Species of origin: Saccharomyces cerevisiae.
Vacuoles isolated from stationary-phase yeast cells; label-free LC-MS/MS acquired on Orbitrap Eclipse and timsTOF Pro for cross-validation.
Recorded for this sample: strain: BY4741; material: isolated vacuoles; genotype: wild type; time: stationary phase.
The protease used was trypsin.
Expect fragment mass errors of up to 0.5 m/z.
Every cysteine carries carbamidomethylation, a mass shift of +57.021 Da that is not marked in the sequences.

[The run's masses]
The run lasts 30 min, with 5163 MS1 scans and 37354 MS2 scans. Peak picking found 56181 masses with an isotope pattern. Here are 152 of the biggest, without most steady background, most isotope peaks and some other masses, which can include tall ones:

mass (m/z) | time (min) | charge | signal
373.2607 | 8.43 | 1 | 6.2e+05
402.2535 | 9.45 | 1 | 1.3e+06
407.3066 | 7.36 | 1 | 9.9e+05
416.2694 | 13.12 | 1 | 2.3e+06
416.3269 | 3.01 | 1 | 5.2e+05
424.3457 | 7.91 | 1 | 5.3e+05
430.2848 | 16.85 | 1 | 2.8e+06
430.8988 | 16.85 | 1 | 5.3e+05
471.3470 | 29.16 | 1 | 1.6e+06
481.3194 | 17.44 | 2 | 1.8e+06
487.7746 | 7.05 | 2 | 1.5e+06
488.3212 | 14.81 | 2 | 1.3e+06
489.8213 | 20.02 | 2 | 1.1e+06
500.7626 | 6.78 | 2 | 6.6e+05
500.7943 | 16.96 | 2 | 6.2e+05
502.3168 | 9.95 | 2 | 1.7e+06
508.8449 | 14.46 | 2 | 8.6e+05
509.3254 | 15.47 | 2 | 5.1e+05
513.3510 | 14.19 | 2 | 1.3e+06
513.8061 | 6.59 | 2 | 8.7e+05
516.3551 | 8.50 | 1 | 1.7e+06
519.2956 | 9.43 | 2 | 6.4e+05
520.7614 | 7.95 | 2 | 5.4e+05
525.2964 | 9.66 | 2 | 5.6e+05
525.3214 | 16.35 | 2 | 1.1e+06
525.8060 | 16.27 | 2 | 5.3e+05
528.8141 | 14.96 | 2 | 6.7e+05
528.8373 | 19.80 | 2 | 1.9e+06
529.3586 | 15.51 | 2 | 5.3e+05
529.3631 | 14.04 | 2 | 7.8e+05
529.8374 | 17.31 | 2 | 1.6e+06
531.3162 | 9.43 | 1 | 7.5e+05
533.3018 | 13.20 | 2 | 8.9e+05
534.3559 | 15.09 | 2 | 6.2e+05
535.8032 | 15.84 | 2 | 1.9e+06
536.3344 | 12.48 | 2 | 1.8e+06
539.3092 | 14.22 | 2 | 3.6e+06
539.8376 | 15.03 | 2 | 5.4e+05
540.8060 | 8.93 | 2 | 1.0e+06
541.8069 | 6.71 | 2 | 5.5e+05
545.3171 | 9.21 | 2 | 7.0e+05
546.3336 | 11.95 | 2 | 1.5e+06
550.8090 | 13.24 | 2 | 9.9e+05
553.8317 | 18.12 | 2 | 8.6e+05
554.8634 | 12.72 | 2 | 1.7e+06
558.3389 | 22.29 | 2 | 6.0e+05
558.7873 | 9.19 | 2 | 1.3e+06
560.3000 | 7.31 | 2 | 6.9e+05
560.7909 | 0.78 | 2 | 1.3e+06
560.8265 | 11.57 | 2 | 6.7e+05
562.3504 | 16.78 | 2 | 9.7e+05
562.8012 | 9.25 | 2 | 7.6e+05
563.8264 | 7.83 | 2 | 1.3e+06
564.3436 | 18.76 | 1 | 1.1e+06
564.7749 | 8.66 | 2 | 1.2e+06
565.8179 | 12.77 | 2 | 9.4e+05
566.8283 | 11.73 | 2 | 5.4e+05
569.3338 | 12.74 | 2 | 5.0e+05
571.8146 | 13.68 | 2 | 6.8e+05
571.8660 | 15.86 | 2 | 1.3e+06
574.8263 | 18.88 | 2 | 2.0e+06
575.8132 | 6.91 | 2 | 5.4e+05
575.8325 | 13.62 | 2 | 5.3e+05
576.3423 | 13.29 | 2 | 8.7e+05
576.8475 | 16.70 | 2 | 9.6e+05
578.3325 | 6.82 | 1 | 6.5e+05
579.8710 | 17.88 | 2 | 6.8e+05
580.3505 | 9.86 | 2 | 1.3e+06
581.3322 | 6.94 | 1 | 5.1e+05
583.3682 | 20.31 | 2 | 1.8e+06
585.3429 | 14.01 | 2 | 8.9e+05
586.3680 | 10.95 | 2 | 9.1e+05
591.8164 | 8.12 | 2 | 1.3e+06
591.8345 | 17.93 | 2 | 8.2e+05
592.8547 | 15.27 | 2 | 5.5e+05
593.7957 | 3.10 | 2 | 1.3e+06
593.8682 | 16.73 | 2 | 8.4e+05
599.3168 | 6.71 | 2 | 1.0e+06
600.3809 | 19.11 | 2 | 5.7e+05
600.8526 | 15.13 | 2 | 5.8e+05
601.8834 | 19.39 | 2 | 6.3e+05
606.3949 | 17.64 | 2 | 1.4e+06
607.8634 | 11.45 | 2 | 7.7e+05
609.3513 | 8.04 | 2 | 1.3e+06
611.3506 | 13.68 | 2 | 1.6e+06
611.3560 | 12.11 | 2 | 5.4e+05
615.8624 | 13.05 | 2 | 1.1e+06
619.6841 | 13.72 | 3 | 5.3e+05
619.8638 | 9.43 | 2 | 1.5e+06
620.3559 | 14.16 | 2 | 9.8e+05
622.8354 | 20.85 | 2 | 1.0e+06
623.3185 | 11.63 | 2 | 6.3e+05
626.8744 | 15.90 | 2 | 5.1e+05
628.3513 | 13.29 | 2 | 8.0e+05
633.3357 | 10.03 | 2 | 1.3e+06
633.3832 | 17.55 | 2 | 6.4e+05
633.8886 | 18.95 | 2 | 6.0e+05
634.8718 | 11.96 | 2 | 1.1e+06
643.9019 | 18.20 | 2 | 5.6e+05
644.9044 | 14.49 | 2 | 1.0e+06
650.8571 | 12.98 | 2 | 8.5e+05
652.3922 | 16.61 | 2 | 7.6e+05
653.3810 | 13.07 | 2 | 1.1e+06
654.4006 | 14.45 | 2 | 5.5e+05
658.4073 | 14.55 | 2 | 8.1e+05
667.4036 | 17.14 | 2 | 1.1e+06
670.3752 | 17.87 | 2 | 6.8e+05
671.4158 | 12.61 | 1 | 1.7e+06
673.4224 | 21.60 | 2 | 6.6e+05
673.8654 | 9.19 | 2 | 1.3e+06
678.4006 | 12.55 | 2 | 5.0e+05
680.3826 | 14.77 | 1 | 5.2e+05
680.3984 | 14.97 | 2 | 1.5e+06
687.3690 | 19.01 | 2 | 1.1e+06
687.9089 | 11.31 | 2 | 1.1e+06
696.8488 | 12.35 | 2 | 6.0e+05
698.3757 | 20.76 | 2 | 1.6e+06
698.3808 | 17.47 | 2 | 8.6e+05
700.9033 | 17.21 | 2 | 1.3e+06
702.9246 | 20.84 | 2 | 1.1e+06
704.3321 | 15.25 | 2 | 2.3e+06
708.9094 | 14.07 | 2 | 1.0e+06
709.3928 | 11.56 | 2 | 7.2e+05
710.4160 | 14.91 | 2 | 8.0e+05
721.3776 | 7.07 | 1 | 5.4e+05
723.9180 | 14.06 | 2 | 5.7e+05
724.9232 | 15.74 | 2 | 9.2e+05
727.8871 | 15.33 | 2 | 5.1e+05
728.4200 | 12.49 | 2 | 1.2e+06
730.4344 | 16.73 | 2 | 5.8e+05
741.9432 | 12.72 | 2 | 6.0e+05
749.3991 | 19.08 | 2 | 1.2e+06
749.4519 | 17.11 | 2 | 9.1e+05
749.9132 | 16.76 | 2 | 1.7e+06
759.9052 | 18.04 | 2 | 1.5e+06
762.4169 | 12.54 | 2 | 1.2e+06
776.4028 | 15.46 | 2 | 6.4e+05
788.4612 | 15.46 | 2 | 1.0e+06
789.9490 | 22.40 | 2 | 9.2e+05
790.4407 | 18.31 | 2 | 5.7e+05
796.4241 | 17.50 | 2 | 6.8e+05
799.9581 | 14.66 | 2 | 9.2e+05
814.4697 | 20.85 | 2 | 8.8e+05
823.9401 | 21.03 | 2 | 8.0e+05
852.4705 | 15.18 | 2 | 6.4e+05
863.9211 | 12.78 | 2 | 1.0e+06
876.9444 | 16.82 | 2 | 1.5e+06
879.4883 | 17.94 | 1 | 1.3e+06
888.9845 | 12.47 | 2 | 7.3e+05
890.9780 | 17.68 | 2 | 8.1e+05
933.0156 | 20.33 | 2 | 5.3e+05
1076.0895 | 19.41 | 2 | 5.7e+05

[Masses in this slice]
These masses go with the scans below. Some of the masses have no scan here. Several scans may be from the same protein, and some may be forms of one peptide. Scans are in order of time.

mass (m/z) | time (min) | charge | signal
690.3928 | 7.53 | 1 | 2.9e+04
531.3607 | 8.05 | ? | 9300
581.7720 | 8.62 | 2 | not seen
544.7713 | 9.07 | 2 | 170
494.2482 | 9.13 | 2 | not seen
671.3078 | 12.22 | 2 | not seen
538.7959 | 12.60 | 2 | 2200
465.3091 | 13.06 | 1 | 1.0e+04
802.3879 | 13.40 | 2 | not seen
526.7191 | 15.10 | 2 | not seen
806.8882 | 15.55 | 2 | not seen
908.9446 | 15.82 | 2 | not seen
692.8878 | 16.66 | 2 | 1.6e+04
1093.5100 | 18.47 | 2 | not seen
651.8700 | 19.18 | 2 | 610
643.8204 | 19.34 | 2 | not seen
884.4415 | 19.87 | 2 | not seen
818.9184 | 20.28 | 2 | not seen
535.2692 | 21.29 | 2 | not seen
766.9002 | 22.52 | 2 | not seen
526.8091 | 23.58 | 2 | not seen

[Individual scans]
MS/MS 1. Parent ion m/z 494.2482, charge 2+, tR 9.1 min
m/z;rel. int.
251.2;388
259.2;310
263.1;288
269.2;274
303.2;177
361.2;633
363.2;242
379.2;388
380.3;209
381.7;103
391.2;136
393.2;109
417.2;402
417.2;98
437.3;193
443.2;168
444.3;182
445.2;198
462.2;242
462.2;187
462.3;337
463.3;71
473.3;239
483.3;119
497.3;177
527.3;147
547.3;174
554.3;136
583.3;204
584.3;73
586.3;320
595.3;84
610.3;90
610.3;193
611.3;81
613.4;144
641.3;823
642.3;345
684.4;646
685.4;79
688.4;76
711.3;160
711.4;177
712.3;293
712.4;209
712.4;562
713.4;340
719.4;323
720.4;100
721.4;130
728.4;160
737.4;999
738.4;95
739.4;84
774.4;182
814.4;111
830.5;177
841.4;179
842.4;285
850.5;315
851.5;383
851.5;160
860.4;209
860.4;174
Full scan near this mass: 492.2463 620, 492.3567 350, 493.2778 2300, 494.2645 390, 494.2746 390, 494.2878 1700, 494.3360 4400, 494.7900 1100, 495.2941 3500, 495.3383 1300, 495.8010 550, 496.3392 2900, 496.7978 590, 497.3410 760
Proposed sequence: HIQFDAEK
Chance of being right: 0.99
Source protein: FAS1 domain-containing protein YLR001C (YLR001C, Q07895)
Peak annotations: 462.3 y4, 737.4 y6, 850.5 y7, 251.2 b2, 379.2 b3, 641.3 b5, 712.4 b6, 841.4 b7, 444.3 y4-H2O, 445.2 y4-NH3, 361.2 b3-H2O, 463.3 y4+i, 642.3 b5+i, 713.4 b6+i, 738.4 y6+i

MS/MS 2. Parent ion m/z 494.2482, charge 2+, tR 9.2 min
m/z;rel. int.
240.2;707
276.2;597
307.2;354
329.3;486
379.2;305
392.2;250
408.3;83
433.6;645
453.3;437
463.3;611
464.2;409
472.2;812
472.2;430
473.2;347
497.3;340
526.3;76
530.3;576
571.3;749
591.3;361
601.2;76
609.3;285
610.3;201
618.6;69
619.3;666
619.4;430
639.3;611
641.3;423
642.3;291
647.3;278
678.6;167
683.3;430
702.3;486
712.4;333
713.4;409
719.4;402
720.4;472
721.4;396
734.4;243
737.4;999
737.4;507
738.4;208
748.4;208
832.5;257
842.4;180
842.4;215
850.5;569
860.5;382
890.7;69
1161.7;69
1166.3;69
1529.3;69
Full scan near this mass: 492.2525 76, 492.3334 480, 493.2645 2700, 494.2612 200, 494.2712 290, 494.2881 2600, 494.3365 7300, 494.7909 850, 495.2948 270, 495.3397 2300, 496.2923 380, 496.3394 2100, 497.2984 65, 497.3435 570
The same precursor as scan 1 and at about the same time. The peaks in common include that scan's b3, b5, b6, y6 and y7.
Proposed sequence: HIQFDAEK
Chance of being right: 0.99
Source protein: FAS1 domain-containing protein YLR001C (YLR001C, Q07895)
Peak annotations: 276.2 y2, 609.3 y5, 737.4 y6, 850.5 y7, 379.2 b3, 526.3 b4, 641.3 b5, 712.4 b6, 832.5 y7-H2O

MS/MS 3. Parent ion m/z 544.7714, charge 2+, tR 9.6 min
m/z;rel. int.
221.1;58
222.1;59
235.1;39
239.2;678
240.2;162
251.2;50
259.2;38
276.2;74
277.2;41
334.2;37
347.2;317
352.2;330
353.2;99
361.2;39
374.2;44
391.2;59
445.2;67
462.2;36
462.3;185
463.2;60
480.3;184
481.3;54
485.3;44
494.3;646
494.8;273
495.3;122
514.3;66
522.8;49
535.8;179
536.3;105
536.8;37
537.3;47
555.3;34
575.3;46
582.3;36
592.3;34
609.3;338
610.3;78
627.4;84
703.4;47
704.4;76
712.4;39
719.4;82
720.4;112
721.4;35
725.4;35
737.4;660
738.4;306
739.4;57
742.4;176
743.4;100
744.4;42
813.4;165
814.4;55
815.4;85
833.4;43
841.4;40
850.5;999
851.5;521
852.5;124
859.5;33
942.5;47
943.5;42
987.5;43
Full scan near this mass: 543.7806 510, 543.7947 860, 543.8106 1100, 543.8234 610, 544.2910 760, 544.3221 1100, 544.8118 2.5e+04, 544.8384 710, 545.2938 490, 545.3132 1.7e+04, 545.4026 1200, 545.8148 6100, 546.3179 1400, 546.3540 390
Compared with scan 1, the neutral mass is about 101.05 Da heavier. Recurring here: scan 1's y4, y6 and y7. Shifted by that mass: that scan's b2 to 352.2 (b3 here), b3 to 480.3 (b4 here), b5 to 742.4 (b6 here), b6 to 813.4 (b7 here), b7 to 942.5 (b8 here).
Proposed sequence: THIQFDAEK
Chance of being right: 0.99
Source protein: FAS1 domain-containing protein YLR001C (YLR001C, Q07895)
Peak annotations: 276.2 y2, 347.2 y3, 462.3 y4, 609.3 y5, 737.4 y6, 850.5 y7, 987.5 y8, 494.3 y8(2+), 239.2 b2, 352.2 b3, 480.3 b4, 627.4 b5, 742.4 b6, 813.4 b7, 942.5 b8, 259.2 y2-NH3, 445.2 y4-NH3, 592.3 y5-NH3, 719.4 y6-H2O, 720.4 y6-NH3, 833.4 y7-NH3, 221.1 b2-H2O, 334.2 b3-H2O, 725.4 b6-NH3, 535.8 precursor-H2O(2+), 353.2 b3+i, 481.3 b4+i, 721.4 y6-NH3+i, 738.4 y6+i, 743.4 b6+i, 814.4 b7+i, 851.5 y7+i

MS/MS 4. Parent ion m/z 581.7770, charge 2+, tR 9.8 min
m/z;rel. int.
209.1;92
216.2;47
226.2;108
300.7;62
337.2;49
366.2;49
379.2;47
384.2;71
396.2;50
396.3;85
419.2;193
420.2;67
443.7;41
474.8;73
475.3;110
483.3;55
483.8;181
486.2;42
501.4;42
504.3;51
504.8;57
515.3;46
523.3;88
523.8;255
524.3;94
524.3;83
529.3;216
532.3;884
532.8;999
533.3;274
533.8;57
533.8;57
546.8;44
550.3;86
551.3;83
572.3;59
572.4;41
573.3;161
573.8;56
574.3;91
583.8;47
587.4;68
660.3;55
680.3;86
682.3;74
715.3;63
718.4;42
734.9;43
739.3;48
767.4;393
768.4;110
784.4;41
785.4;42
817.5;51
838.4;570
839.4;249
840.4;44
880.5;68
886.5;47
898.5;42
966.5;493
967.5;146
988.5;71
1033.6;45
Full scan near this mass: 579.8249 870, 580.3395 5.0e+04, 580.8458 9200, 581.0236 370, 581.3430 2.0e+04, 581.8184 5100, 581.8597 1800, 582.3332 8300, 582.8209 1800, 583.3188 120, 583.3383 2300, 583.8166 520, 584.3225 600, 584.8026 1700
Proposed sequence: VPQASFNEDR
Chance of being right: 0.99
Source protein: FAS1 domain-containing protein YLR001C (YLR001C, Q07895)
Peak annotations: 419.2 y3, 533.3 y4, 680.3 y5, 767.4 y6, 384.2 y6(2+), 838.4 y7, 966.5 y8, 483.8 y8(2+), 532.3 y9(2+), 396.3 b4, 483.3 b5, 988.5 b9, 515.3 y4-H2O, 523.3 y9-H2O(2+), 379.2 b4-NH3, 420.2 y3+i, 768.4 y6+i, 839.4 y7+i, 967.5 y8+i

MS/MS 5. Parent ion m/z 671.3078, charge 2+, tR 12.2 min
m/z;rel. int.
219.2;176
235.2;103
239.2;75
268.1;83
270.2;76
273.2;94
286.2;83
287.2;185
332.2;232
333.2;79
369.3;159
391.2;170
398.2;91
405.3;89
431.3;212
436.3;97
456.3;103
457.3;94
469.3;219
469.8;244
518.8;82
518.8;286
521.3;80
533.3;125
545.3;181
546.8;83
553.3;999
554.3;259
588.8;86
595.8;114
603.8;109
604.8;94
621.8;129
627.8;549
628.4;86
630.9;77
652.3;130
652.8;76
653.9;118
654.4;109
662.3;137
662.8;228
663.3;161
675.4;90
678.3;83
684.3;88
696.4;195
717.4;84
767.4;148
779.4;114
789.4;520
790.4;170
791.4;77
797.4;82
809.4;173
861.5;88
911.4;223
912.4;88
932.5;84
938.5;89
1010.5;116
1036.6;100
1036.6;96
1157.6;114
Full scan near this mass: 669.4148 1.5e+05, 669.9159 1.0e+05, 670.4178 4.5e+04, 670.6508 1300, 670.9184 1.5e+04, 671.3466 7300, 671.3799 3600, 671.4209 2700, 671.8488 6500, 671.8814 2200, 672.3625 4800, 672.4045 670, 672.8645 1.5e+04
Proposed sequence: SPFVNEDPHSNV
Chance of being right: 0.99
Source protein: cAMP-dependent protein kinase regulatory subunit (BCY1, P07278)
Peak annotations: 456.3 y4, 553.3 y5, 797.4 y7, 911.4 y8, 1010.5 y9, 1157.6 y10, 627.8 y11(2+), 332.2 b3, 431.3 b4, 545.3 b5, 789.4 b7, 779.4 y7-H2O, 662.3 precursor-H2O(2+), 554.3 y5+i, 790.4 b7+i, 912.4 y8+i

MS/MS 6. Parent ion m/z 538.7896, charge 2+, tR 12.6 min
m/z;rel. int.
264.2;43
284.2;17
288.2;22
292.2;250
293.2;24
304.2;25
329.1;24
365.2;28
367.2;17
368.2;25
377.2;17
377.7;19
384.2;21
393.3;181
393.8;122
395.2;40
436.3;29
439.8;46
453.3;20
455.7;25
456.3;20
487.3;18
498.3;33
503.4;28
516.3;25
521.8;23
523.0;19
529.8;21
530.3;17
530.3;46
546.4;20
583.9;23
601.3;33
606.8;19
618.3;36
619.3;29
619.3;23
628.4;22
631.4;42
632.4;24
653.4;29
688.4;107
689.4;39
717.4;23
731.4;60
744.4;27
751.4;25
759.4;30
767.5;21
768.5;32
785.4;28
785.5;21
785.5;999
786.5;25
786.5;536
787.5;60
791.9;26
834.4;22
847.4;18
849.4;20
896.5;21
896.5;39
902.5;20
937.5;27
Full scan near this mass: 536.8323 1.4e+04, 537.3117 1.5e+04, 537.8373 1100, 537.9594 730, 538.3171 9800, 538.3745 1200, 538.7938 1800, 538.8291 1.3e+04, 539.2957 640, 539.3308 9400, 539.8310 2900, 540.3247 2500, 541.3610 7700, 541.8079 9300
Proposed sequence: YQPGETIIR
Chance of being right: 0.95
Source protein: cAMP-dependent protein kinase regulatory subunit (BCY1, P07278)
Peak annotations: 288.2 y2, 631.4 y5, 688.4 y6, 785.5 y7, 393.3 y7(2+), 292.2 b2, 902.5 b8, 767.5 y7-H2O, 768.5 y7-NH3, 896.5 y8-NH3, 264.2 a2, 689.4 y6+i, 786.5 y7+i

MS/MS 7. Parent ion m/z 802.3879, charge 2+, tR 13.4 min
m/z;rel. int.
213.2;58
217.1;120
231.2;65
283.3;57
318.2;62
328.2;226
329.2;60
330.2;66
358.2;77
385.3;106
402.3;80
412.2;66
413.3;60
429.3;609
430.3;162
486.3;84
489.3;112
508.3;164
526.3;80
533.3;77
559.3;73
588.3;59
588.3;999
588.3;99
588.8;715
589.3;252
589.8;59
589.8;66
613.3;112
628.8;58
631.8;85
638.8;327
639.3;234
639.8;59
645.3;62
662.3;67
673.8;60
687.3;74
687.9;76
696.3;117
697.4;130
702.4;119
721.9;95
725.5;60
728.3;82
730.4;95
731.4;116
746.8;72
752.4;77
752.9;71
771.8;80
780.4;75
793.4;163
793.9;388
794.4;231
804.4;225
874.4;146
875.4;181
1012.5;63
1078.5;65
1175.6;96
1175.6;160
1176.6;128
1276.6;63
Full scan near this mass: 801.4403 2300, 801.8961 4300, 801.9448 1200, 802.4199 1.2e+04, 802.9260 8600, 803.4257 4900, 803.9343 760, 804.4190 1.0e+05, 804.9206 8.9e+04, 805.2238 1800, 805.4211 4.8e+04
Proposed sequence: VIDTPGFGDNVNNNK
Chance of being right: 0.99
Source protein: Cell division control protein 12 (CDC12, P32468)
Peak annotations: 489.3 y4, 588.3 y5, 702.4 y6, 874.4 y8, 1078.5 y10, 1175.6 y11, 1276.6 y12, 638.8 y12(2+), 696.3 y13(2+), 752.9 y14(2+), 213.2 b2, 328.2 b3, 429.3 b4, 526.3 b5, 730.4 b7, 358.2 y3-NH3, 687.3 y13-H2O(2+), 412.2 b4-NH3, 508.3 b5-H2O, 793.4 precursor-H2O(2+), 430.3 b4+i, 1176.6 y11+i

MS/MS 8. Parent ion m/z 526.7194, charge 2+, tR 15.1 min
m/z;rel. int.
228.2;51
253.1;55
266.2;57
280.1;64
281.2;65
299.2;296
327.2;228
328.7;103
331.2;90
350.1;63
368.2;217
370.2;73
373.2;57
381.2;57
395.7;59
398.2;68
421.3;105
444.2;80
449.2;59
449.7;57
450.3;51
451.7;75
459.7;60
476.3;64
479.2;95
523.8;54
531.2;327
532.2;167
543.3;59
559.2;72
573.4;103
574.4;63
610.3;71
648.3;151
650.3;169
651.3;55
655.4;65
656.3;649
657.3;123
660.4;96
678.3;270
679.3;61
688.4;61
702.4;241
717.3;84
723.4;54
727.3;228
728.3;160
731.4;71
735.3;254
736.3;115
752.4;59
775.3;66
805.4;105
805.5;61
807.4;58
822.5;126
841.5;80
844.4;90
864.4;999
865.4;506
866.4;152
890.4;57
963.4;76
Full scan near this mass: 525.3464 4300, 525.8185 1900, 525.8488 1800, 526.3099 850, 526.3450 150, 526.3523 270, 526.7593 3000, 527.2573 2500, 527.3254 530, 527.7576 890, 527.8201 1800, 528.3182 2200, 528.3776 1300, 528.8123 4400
Proposed sequence: DHDYFGEVA
Chance of being right: 0.99
Source protein: cAMP-dependent protein kinase regulatory subunit (BCY1, P07278)
Peak annotations: 253.1 b2, 368.2 b3, 531.2 b4, 678.3 b5, 735.3 b6, 864.4 b7, 963.4 b8, 350.1 b3-H2O, 717.3 b6-H2O, 650.3 a5, 679.3 b5+i, 736.3 b6+i, 865.4 b7+i

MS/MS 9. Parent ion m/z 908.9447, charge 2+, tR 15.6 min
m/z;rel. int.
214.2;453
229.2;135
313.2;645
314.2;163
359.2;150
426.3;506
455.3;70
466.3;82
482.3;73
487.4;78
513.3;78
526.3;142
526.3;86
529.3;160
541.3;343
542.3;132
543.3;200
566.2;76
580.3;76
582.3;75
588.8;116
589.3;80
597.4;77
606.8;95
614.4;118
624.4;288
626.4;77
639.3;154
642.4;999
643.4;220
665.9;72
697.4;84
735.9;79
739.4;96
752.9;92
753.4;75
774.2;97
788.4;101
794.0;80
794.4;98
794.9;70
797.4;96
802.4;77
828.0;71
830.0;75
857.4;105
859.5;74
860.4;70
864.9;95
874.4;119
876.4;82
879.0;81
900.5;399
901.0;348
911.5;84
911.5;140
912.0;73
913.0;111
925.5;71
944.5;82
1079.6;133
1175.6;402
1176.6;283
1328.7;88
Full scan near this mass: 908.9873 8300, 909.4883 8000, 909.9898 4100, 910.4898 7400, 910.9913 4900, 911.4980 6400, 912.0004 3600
Compared with scan 7, this peptide measures about 213.11 Da heavier. The peaks in common include that scan's y8, y11 and y14(2+). Moved by the same mass, divided by the ion's charge: that scan's b2 to 426.3 (b4 here), b3 to 541.3 (b5 here), b4 to 642.4 (b6 here), b5 to 739.4 (b7 here), y13(2+) to 802.4 (y15(2+) here).
Proposed sequence: VNVIDTPGFGDNVNNNK
Chance of being right: 0.99
Source protein: Cell division control protein 12 (CDC12, P32468)
Peak annotations: 874.4 y8, 1175.6 y11, 752.9 y14(2+), 802.4 y15(2+), 859.5 y16(2+), 214.2 b2, 313.2 b3, 426.3 b4, 541.3 b5, 642.4 b6, 739.4 b7, 1328.7 b13, 857.4 y8-NH3, 624.4 b6-H2O, 925.5 b9-H2O, 513.3 a5, 614.4 a6, 542.3 b5+i, 643.4 b6+i, 1176.6 y11+i

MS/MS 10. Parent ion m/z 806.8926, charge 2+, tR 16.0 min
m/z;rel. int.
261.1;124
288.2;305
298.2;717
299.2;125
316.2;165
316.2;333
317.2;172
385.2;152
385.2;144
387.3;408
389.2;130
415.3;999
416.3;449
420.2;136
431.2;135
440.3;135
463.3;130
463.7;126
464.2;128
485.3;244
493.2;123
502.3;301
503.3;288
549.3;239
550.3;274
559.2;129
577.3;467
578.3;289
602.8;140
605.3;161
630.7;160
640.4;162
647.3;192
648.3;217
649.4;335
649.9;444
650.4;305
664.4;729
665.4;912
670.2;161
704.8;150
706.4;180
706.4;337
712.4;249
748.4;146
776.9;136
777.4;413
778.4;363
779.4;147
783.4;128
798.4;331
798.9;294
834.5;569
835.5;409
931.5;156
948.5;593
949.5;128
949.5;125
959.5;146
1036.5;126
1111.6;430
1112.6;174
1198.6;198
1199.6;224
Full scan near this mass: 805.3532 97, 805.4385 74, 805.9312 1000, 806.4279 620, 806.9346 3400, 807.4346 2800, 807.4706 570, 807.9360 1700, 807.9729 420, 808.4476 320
Proposed sequence: DSIVSYNGLSSSDIR
Chance of being right: 0.99
Source protein: ATP-dependent permease PDR15 (PDR15, Q04182)
Peak annotations: 288.2 y2, 577.3 y5, 664.4 y6, 777.4 y7, 389.2 y7(2+), 834.5 y8, 948.5 y9, 1111.6 y10, 1198.6 y11, 649.4 y12(2+), 316.2 b3, 415.3 b4, 502.3 b5, 665.4 b6, 1036.5 b10, 385.2 y3-H2O, 298.2 b3-H2O, 387.3 a4, 647.3 b6-H2O or y6-NH3, 931.5 b9-H2O or y9-NH3, 1112.6 y10+i

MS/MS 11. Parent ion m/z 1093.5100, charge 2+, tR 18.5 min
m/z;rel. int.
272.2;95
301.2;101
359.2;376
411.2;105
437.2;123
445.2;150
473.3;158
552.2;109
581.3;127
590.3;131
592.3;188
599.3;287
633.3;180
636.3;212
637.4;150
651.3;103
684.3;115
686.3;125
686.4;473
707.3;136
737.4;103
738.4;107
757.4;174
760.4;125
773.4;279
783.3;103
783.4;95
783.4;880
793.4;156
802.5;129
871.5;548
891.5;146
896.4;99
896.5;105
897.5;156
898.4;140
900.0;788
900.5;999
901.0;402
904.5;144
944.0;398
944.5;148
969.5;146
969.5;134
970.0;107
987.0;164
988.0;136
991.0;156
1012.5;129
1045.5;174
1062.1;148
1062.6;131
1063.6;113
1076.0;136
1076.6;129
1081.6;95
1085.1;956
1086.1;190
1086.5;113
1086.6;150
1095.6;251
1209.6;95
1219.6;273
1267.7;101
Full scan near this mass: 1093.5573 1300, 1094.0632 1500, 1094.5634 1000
Proposed sequence: VNSSGPGSSFGELALM[Oxidation]YNSPR
Chance of being right: 0.99
Source protein: cAMP-dependent protein kinase regulatory subunit (BCY1, P07278)
Peak annotations: 272.2 y2, 359.2 y3, 473.3 y4, 636.3 y5, 783.4 y6, 896.5 y7, 1209.6 y10, 707.3 y12(2+), 871.5 y16(2+), 900.0 y17(2+), 987.0 y19(2+), 301.2 b3, 445.2 b5, 599.3 b7, 686.4 b8, 773.4 b9, 1219.6 b13, 1062.6 y9-H2O, 581.3 b7-H2O

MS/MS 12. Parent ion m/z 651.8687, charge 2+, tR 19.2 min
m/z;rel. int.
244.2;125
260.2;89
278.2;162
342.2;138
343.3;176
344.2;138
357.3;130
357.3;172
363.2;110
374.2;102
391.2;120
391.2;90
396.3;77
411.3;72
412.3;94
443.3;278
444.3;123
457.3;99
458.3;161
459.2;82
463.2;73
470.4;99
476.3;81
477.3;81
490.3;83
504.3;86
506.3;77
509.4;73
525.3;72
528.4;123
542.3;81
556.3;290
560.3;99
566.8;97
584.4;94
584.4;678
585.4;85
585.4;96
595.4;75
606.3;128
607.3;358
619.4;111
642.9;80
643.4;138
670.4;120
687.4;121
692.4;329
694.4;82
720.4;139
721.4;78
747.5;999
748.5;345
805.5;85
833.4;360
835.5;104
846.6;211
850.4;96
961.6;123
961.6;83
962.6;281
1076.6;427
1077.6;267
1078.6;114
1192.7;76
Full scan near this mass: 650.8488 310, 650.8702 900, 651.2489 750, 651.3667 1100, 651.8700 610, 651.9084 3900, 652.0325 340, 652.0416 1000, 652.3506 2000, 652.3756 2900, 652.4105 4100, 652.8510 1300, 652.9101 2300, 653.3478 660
Proposed sequence: IIDDVYGGILPK
Chance of being right: 0.99
Source protein: FAS1 domain-containing protein YLR001C (YLR001C, Q07895)
Peak annotations: 244.2 y2, 357.3 y3, 470.4 y4, 584.4 y6, 747.5 y7, 374.2 y7(2+), 846.6 y8, 961.6 y9, 1076.6 y10, 595.4 y11(2+), 342.2 b3, 457.3 b4, 556.3 b5, 833.4 b8, 509.4 y5-H2O, 528.4 a5, 805.5 a8, 642.9 precursor-H2O(2+), 585.4 y6+i, 748.5 y7+i, 1077.6 y10+i

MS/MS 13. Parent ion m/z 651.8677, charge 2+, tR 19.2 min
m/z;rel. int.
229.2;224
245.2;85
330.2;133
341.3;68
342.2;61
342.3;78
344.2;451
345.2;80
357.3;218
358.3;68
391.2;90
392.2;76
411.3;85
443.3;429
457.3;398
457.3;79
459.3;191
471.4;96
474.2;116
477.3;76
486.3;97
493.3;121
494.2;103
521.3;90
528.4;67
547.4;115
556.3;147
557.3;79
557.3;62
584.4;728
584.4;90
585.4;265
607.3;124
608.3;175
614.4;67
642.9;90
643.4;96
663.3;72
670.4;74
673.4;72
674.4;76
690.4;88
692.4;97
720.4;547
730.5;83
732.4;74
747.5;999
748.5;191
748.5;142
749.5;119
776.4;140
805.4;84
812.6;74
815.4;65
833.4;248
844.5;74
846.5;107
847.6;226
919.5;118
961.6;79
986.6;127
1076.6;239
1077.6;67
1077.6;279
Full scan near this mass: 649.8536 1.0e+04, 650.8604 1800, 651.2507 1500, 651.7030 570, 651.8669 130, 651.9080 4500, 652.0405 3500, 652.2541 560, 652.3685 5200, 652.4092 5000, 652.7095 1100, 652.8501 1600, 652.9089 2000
Same precursor as scan 12 and at about the same time. Recurring here: that scan's b5, b8, y3, y6, y7, y8, y9 and y10.
Proposed sequence: IIDDVYGGILPK
Chance of being right: 0.99
Source protein: FAS1 domain-containing protein YLR001C (YLR001C, Q07895)
Peak annotations: 357.3 y3, 584.4 y6, 747.5 y7, 846.5 y8, 961.6 y9, 1076.6 y10, 342.3 b3, 457.3 b4, 556.3 b5, 776.4 b7, 833.4 b8, 730.5 y7-NH3, 815.4 b8-H2O, 528.4 a5, 805.4 a8, 642.9 precursor-H2O(2+), 358.3 y3+i, 748.5 y7+i, 1077.6 y10+i

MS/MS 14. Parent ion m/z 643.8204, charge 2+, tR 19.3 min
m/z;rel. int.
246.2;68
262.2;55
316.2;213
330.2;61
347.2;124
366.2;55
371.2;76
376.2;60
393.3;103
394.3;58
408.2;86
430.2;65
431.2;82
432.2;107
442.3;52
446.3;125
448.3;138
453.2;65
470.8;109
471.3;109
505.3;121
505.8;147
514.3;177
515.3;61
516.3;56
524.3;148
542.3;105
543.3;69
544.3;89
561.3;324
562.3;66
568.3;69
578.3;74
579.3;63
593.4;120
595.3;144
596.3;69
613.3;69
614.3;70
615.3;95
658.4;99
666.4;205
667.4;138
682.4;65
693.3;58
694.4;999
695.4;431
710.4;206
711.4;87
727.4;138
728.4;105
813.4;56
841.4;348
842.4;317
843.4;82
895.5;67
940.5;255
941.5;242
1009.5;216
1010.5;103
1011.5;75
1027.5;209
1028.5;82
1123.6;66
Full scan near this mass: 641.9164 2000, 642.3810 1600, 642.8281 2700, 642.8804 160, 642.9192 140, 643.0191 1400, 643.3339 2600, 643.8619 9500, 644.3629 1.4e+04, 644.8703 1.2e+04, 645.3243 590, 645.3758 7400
Proposed sequence: DHLDNVFVSIQ
Chance of being right: 0.99
Source protein: FAS1 domain-containing protein YLR001C (YLR001C, Q07895)
Peak annotations: 347.2 y3, 446.3 y4, 593.4 y5, 366.2 b3, 595.3 b5, 694.4 b6, 841.4 b7, 940.5 b8, 470.8 b8(2+), 1027.5 b9, 514.3 b9(2+), 330.2 y3-NH3, 578.3 b5-NH3, 1009.5 b9-H2O, 1123.6 b10-NH3, 453.2 a4, 666.4 a6, 813.4 a7, 596.3 b5+i, 695.4 b6+i, 1028.5 b9+i

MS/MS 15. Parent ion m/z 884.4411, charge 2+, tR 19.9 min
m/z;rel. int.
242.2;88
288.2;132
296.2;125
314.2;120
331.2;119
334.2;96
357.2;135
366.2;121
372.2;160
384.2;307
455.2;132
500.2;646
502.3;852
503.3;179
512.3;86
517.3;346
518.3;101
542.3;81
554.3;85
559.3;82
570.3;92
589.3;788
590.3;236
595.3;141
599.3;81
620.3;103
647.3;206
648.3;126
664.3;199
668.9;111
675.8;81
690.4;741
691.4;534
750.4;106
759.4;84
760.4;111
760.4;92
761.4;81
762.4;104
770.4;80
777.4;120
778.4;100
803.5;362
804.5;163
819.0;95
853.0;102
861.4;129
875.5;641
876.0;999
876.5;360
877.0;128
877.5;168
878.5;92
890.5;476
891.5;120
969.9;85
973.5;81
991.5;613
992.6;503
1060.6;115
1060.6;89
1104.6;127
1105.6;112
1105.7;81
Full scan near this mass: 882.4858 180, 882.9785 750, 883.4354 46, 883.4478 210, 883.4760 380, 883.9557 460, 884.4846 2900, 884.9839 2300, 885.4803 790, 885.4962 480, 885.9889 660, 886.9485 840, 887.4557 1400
Proposed sequence: QTTADFLTSITSPTER
Chance of being right: 0.99
Source protein: ATP-dependent permease PDR15 (PDR15, Q04182)
Peak annotations: 502.3 y4, 589.3 y5, 690.4 y6, 803.5 y7, 890.5 y8, 991.5 y9, 1104.6 y10, 331.2 b3, 517.3 b5, 664.3 b6, 777.4 b7, 973.5 y9-H2O, 314.2 b3-NH3, 384.2 b4-H2O, 500.2 b5-NH3, 647.3 b6-NH3, 759.4 b7-H2O, 760.4 b7-NH3, 861.4 b8-NH3, 1060.6 b10-H2O, 875.5 precursor-H2O(2+), 503.3 y4+i, 518.3 b5+i, 590.3 y5+i, 804.5 y7+i, 891.5 y8+i, 1105.6 y10+i

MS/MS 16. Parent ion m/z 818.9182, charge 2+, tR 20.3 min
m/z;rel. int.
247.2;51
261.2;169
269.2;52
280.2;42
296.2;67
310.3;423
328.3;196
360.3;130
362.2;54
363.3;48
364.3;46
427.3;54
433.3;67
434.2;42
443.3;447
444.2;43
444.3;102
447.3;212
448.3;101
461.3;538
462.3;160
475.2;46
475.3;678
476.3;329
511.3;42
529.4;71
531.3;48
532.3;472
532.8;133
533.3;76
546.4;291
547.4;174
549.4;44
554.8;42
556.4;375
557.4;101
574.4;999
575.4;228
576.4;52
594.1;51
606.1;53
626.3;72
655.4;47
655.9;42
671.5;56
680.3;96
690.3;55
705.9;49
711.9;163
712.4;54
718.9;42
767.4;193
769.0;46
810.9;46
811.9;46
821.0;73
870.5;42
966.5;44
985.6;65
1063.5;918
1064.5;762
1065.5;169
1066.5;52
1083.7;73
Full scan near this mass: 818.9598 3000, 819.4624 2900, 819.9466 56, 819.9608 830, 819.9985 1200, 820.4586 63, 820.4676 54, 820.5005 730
Relative to scan 4, this peptide measures about 474.28 Da heavier. Shared peaks include that scan's y4, y5, y6, y8 and y9(2+). Shifted by that mass: that scan's b4 to 870.5 (b8 here).
Proposed sequence: ITIFVPQASFNEDR
Chance of being right: 0.99
Source protein: FAS1 domain-containing protein YLR001C (YLR001C, Q07895)
Peak annotations: 533.3 y4, 680.3 y5, 767.4 y6, 966.5 y8, 1063.5 y9, 532.3 y9(2+), 655.4 y11(2+), 711.9 y12(2+), 328.3 b3, 475.3 b4, 574.4 b5, 671.5 b6, 870.5 b8, 310.3 b3-H2O, 556.4 b5-H2O, 447.3 a4, 546.4 a5, 557.4 b5-H2O+i, 575.4 b5+i, 1064.5 y9+i

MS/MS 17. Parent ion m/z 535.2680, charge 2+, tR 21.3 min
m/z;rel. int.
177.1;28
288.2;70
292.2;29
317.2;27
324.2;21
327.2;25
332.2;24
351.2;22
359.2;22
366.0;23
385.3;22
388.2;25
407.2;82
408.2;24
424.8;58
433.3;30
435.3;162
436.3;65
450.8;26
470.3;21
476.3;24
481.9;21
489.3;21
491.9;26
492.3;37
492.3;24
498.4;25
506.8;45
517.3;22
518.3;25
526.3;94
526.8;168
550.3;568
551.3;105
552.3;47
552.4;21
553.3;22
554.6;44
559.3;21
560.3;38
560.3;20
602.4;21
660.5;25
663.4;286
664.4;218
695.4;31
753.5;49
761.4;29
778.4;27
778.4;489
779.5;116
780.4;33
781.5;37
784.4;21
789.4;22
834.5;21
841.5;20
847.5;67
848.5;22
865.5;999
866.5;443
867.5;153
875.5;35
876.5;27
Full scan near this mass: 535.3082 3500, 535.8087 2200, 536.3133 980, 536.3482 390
Proposed sequence: GFSDLDFLR
Chance of being right: 0.99
Source protein: FAS1 domain-containing protein YLR001C (YLR001C, Q07895)
Peak annotations: 288.2 y2, 435.3 y3, 550.3 y4, 663.4 y5, 778.4 y6, 865.5 y7, 292.2 b3, 407.2 b4, 761.4 y6-NH3, 847.5 y7-H2O, 177.1 a2, 492.3 a5, 526.3 precursor-H2O(2+), 408.2 b4+i, 436.3 y3+i, 551.3 y4+i, 779.5 y6+i, 866.5 y7+i

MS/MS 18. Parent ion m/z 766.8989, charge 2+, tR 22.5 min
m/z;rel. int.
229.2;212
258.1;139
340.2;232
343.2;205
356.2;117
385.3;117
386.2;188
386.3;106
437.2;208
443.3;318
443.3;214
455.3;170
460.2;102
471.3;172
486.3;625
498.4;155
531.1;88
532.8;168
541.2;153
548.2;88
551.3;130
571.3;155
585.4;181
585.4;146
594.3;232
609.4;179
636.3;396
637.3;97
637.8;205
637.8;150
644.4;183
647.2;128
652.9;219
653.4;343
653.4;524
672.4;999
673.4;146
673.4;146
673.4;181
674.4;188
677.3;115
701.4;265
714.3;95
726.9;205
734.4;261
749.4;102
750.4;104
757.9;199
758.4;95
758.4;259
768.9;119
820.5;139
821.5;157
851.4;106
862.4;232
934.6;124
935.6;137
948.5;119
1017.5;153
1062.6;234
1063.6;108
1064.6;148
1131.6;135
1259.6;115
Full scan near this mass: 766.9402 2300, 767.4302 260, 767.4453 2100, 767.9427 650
Proposed sequence: IDLEQDFSSLRPI
Chance of being right: 0.99
Source protein: FAS1 domain-containing protein YLR001C (YLR001C, Q07895)
Peak annotations: 385.3 y3, 498.4 y4, 585.4 y5, 672.4 y6, 934.6 y8, 1062.6 y9, 471.3 b4, 714.3 b6, 948.5 b8, 1017.5 b9-H2O, 1131.6 b10-NH3, 443.3 a4, 571.3 a5, 229.2 b2 or y2, 652.9 y11(2+) or b11(2+), 701.4 b12(2+) or y12-H2O(2+), 757.9 precursor-H2O(2+), 673.4 y6+i, 1063.6 y9+i

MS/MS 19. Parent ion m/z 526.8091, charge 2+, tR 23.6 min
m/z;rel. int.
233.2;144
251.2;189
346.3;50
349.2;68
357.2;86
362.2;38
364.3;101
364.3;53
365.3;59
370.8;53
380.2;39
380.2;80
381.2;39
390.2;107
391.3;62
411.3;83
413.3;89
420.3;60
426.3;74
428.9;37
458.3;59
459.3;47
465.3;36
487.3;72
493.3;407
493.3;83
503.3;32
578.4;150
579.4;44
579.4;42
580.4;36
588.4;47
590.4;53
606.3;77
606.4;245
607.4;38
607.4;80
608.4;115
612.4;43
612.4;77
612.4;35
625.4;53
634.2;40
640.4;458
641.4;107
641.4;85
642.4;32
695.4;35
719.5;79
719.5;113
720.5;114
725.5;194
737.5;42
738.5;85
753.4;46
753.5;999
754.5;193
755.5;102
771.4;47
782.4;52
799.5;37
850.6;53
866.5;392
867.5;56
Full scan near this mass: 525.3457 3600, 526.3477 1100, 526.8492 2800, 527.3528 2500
Proposed sequence: not identified

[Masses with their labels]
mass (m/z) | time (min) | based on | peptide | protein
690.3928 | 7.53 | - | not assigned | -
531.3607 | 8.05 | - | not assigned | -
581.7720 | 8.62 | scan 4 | VPQASFNEDR | YLR001C
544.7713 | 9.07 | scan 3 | THIQFDAEK | YLR001C
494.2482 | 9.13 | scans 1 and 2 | HIQFDAEK | YLR001C
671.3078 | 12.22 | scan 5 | SPFVNEDPHSNV | BCY1
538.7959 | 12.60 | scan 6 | YQPGETIIR | BCY1
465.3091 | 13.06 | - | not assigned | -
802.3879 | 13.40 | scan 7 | VIDTPGFGDNVNNNK | CDC12
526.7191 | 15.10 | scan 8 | DHDYFGEVA | BCY1
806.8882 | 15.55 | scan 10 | DSIVSYNGLSSSDIR | PDR15
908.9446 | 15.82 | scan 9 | VNVIDTPGFGDNVNNNK | CDC12
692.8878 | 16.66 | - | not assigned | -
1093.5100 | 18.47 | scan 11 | VNSSGPGSSFGELALM[Oxidation]YNSPR | BCY1
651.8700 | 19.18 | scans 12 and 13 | IIDDVYGGILPK | YLR001C
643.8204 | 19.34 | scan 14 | DHLDNVFVSIQ | YLR001C
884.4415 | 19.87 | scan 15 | QTTADFLTSITSPTER | PDR15
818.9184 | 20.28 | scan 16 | ITIFVPQASFNEDR | YLR001C
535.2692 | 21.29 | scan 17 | GFSDLDFLR | YLR001C
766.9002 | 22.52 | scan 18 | IDLEQDFSSLRPI | YLR001C
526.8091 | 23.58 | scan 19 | not assigned | -

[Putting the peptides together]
- Scans 1, 2, 3, 4, 12, 13, 14, 16, 17 and 18: 8 peptides of FAS1 domain-containing protein YLR001C (YLR001C, Q07895). These scans cover residues 254-265, 310-327, 356-369, 385-397 and 704-714 of its 862 residues.
- Scans 5, 6, 8 and 11: 4 peptides of cAMP-dependent protein kinase regulatory subunit (BCY1, P07278). These scans cover residues 89-100, 238-258, 323-331 and 362-370 of its 416 residues.
- Scans 7 and 9: 2 peptides of Cell division control protein 12 (CDC12, P32468). These scans cover residues 94-110 of its 407 residues.
- Scans 10 and 15: 2 peptides of ATP-dependent permease PDR15 (PDR15, Q04182). These scans cover residues 228-242 and 422-437 of its 1529 residues.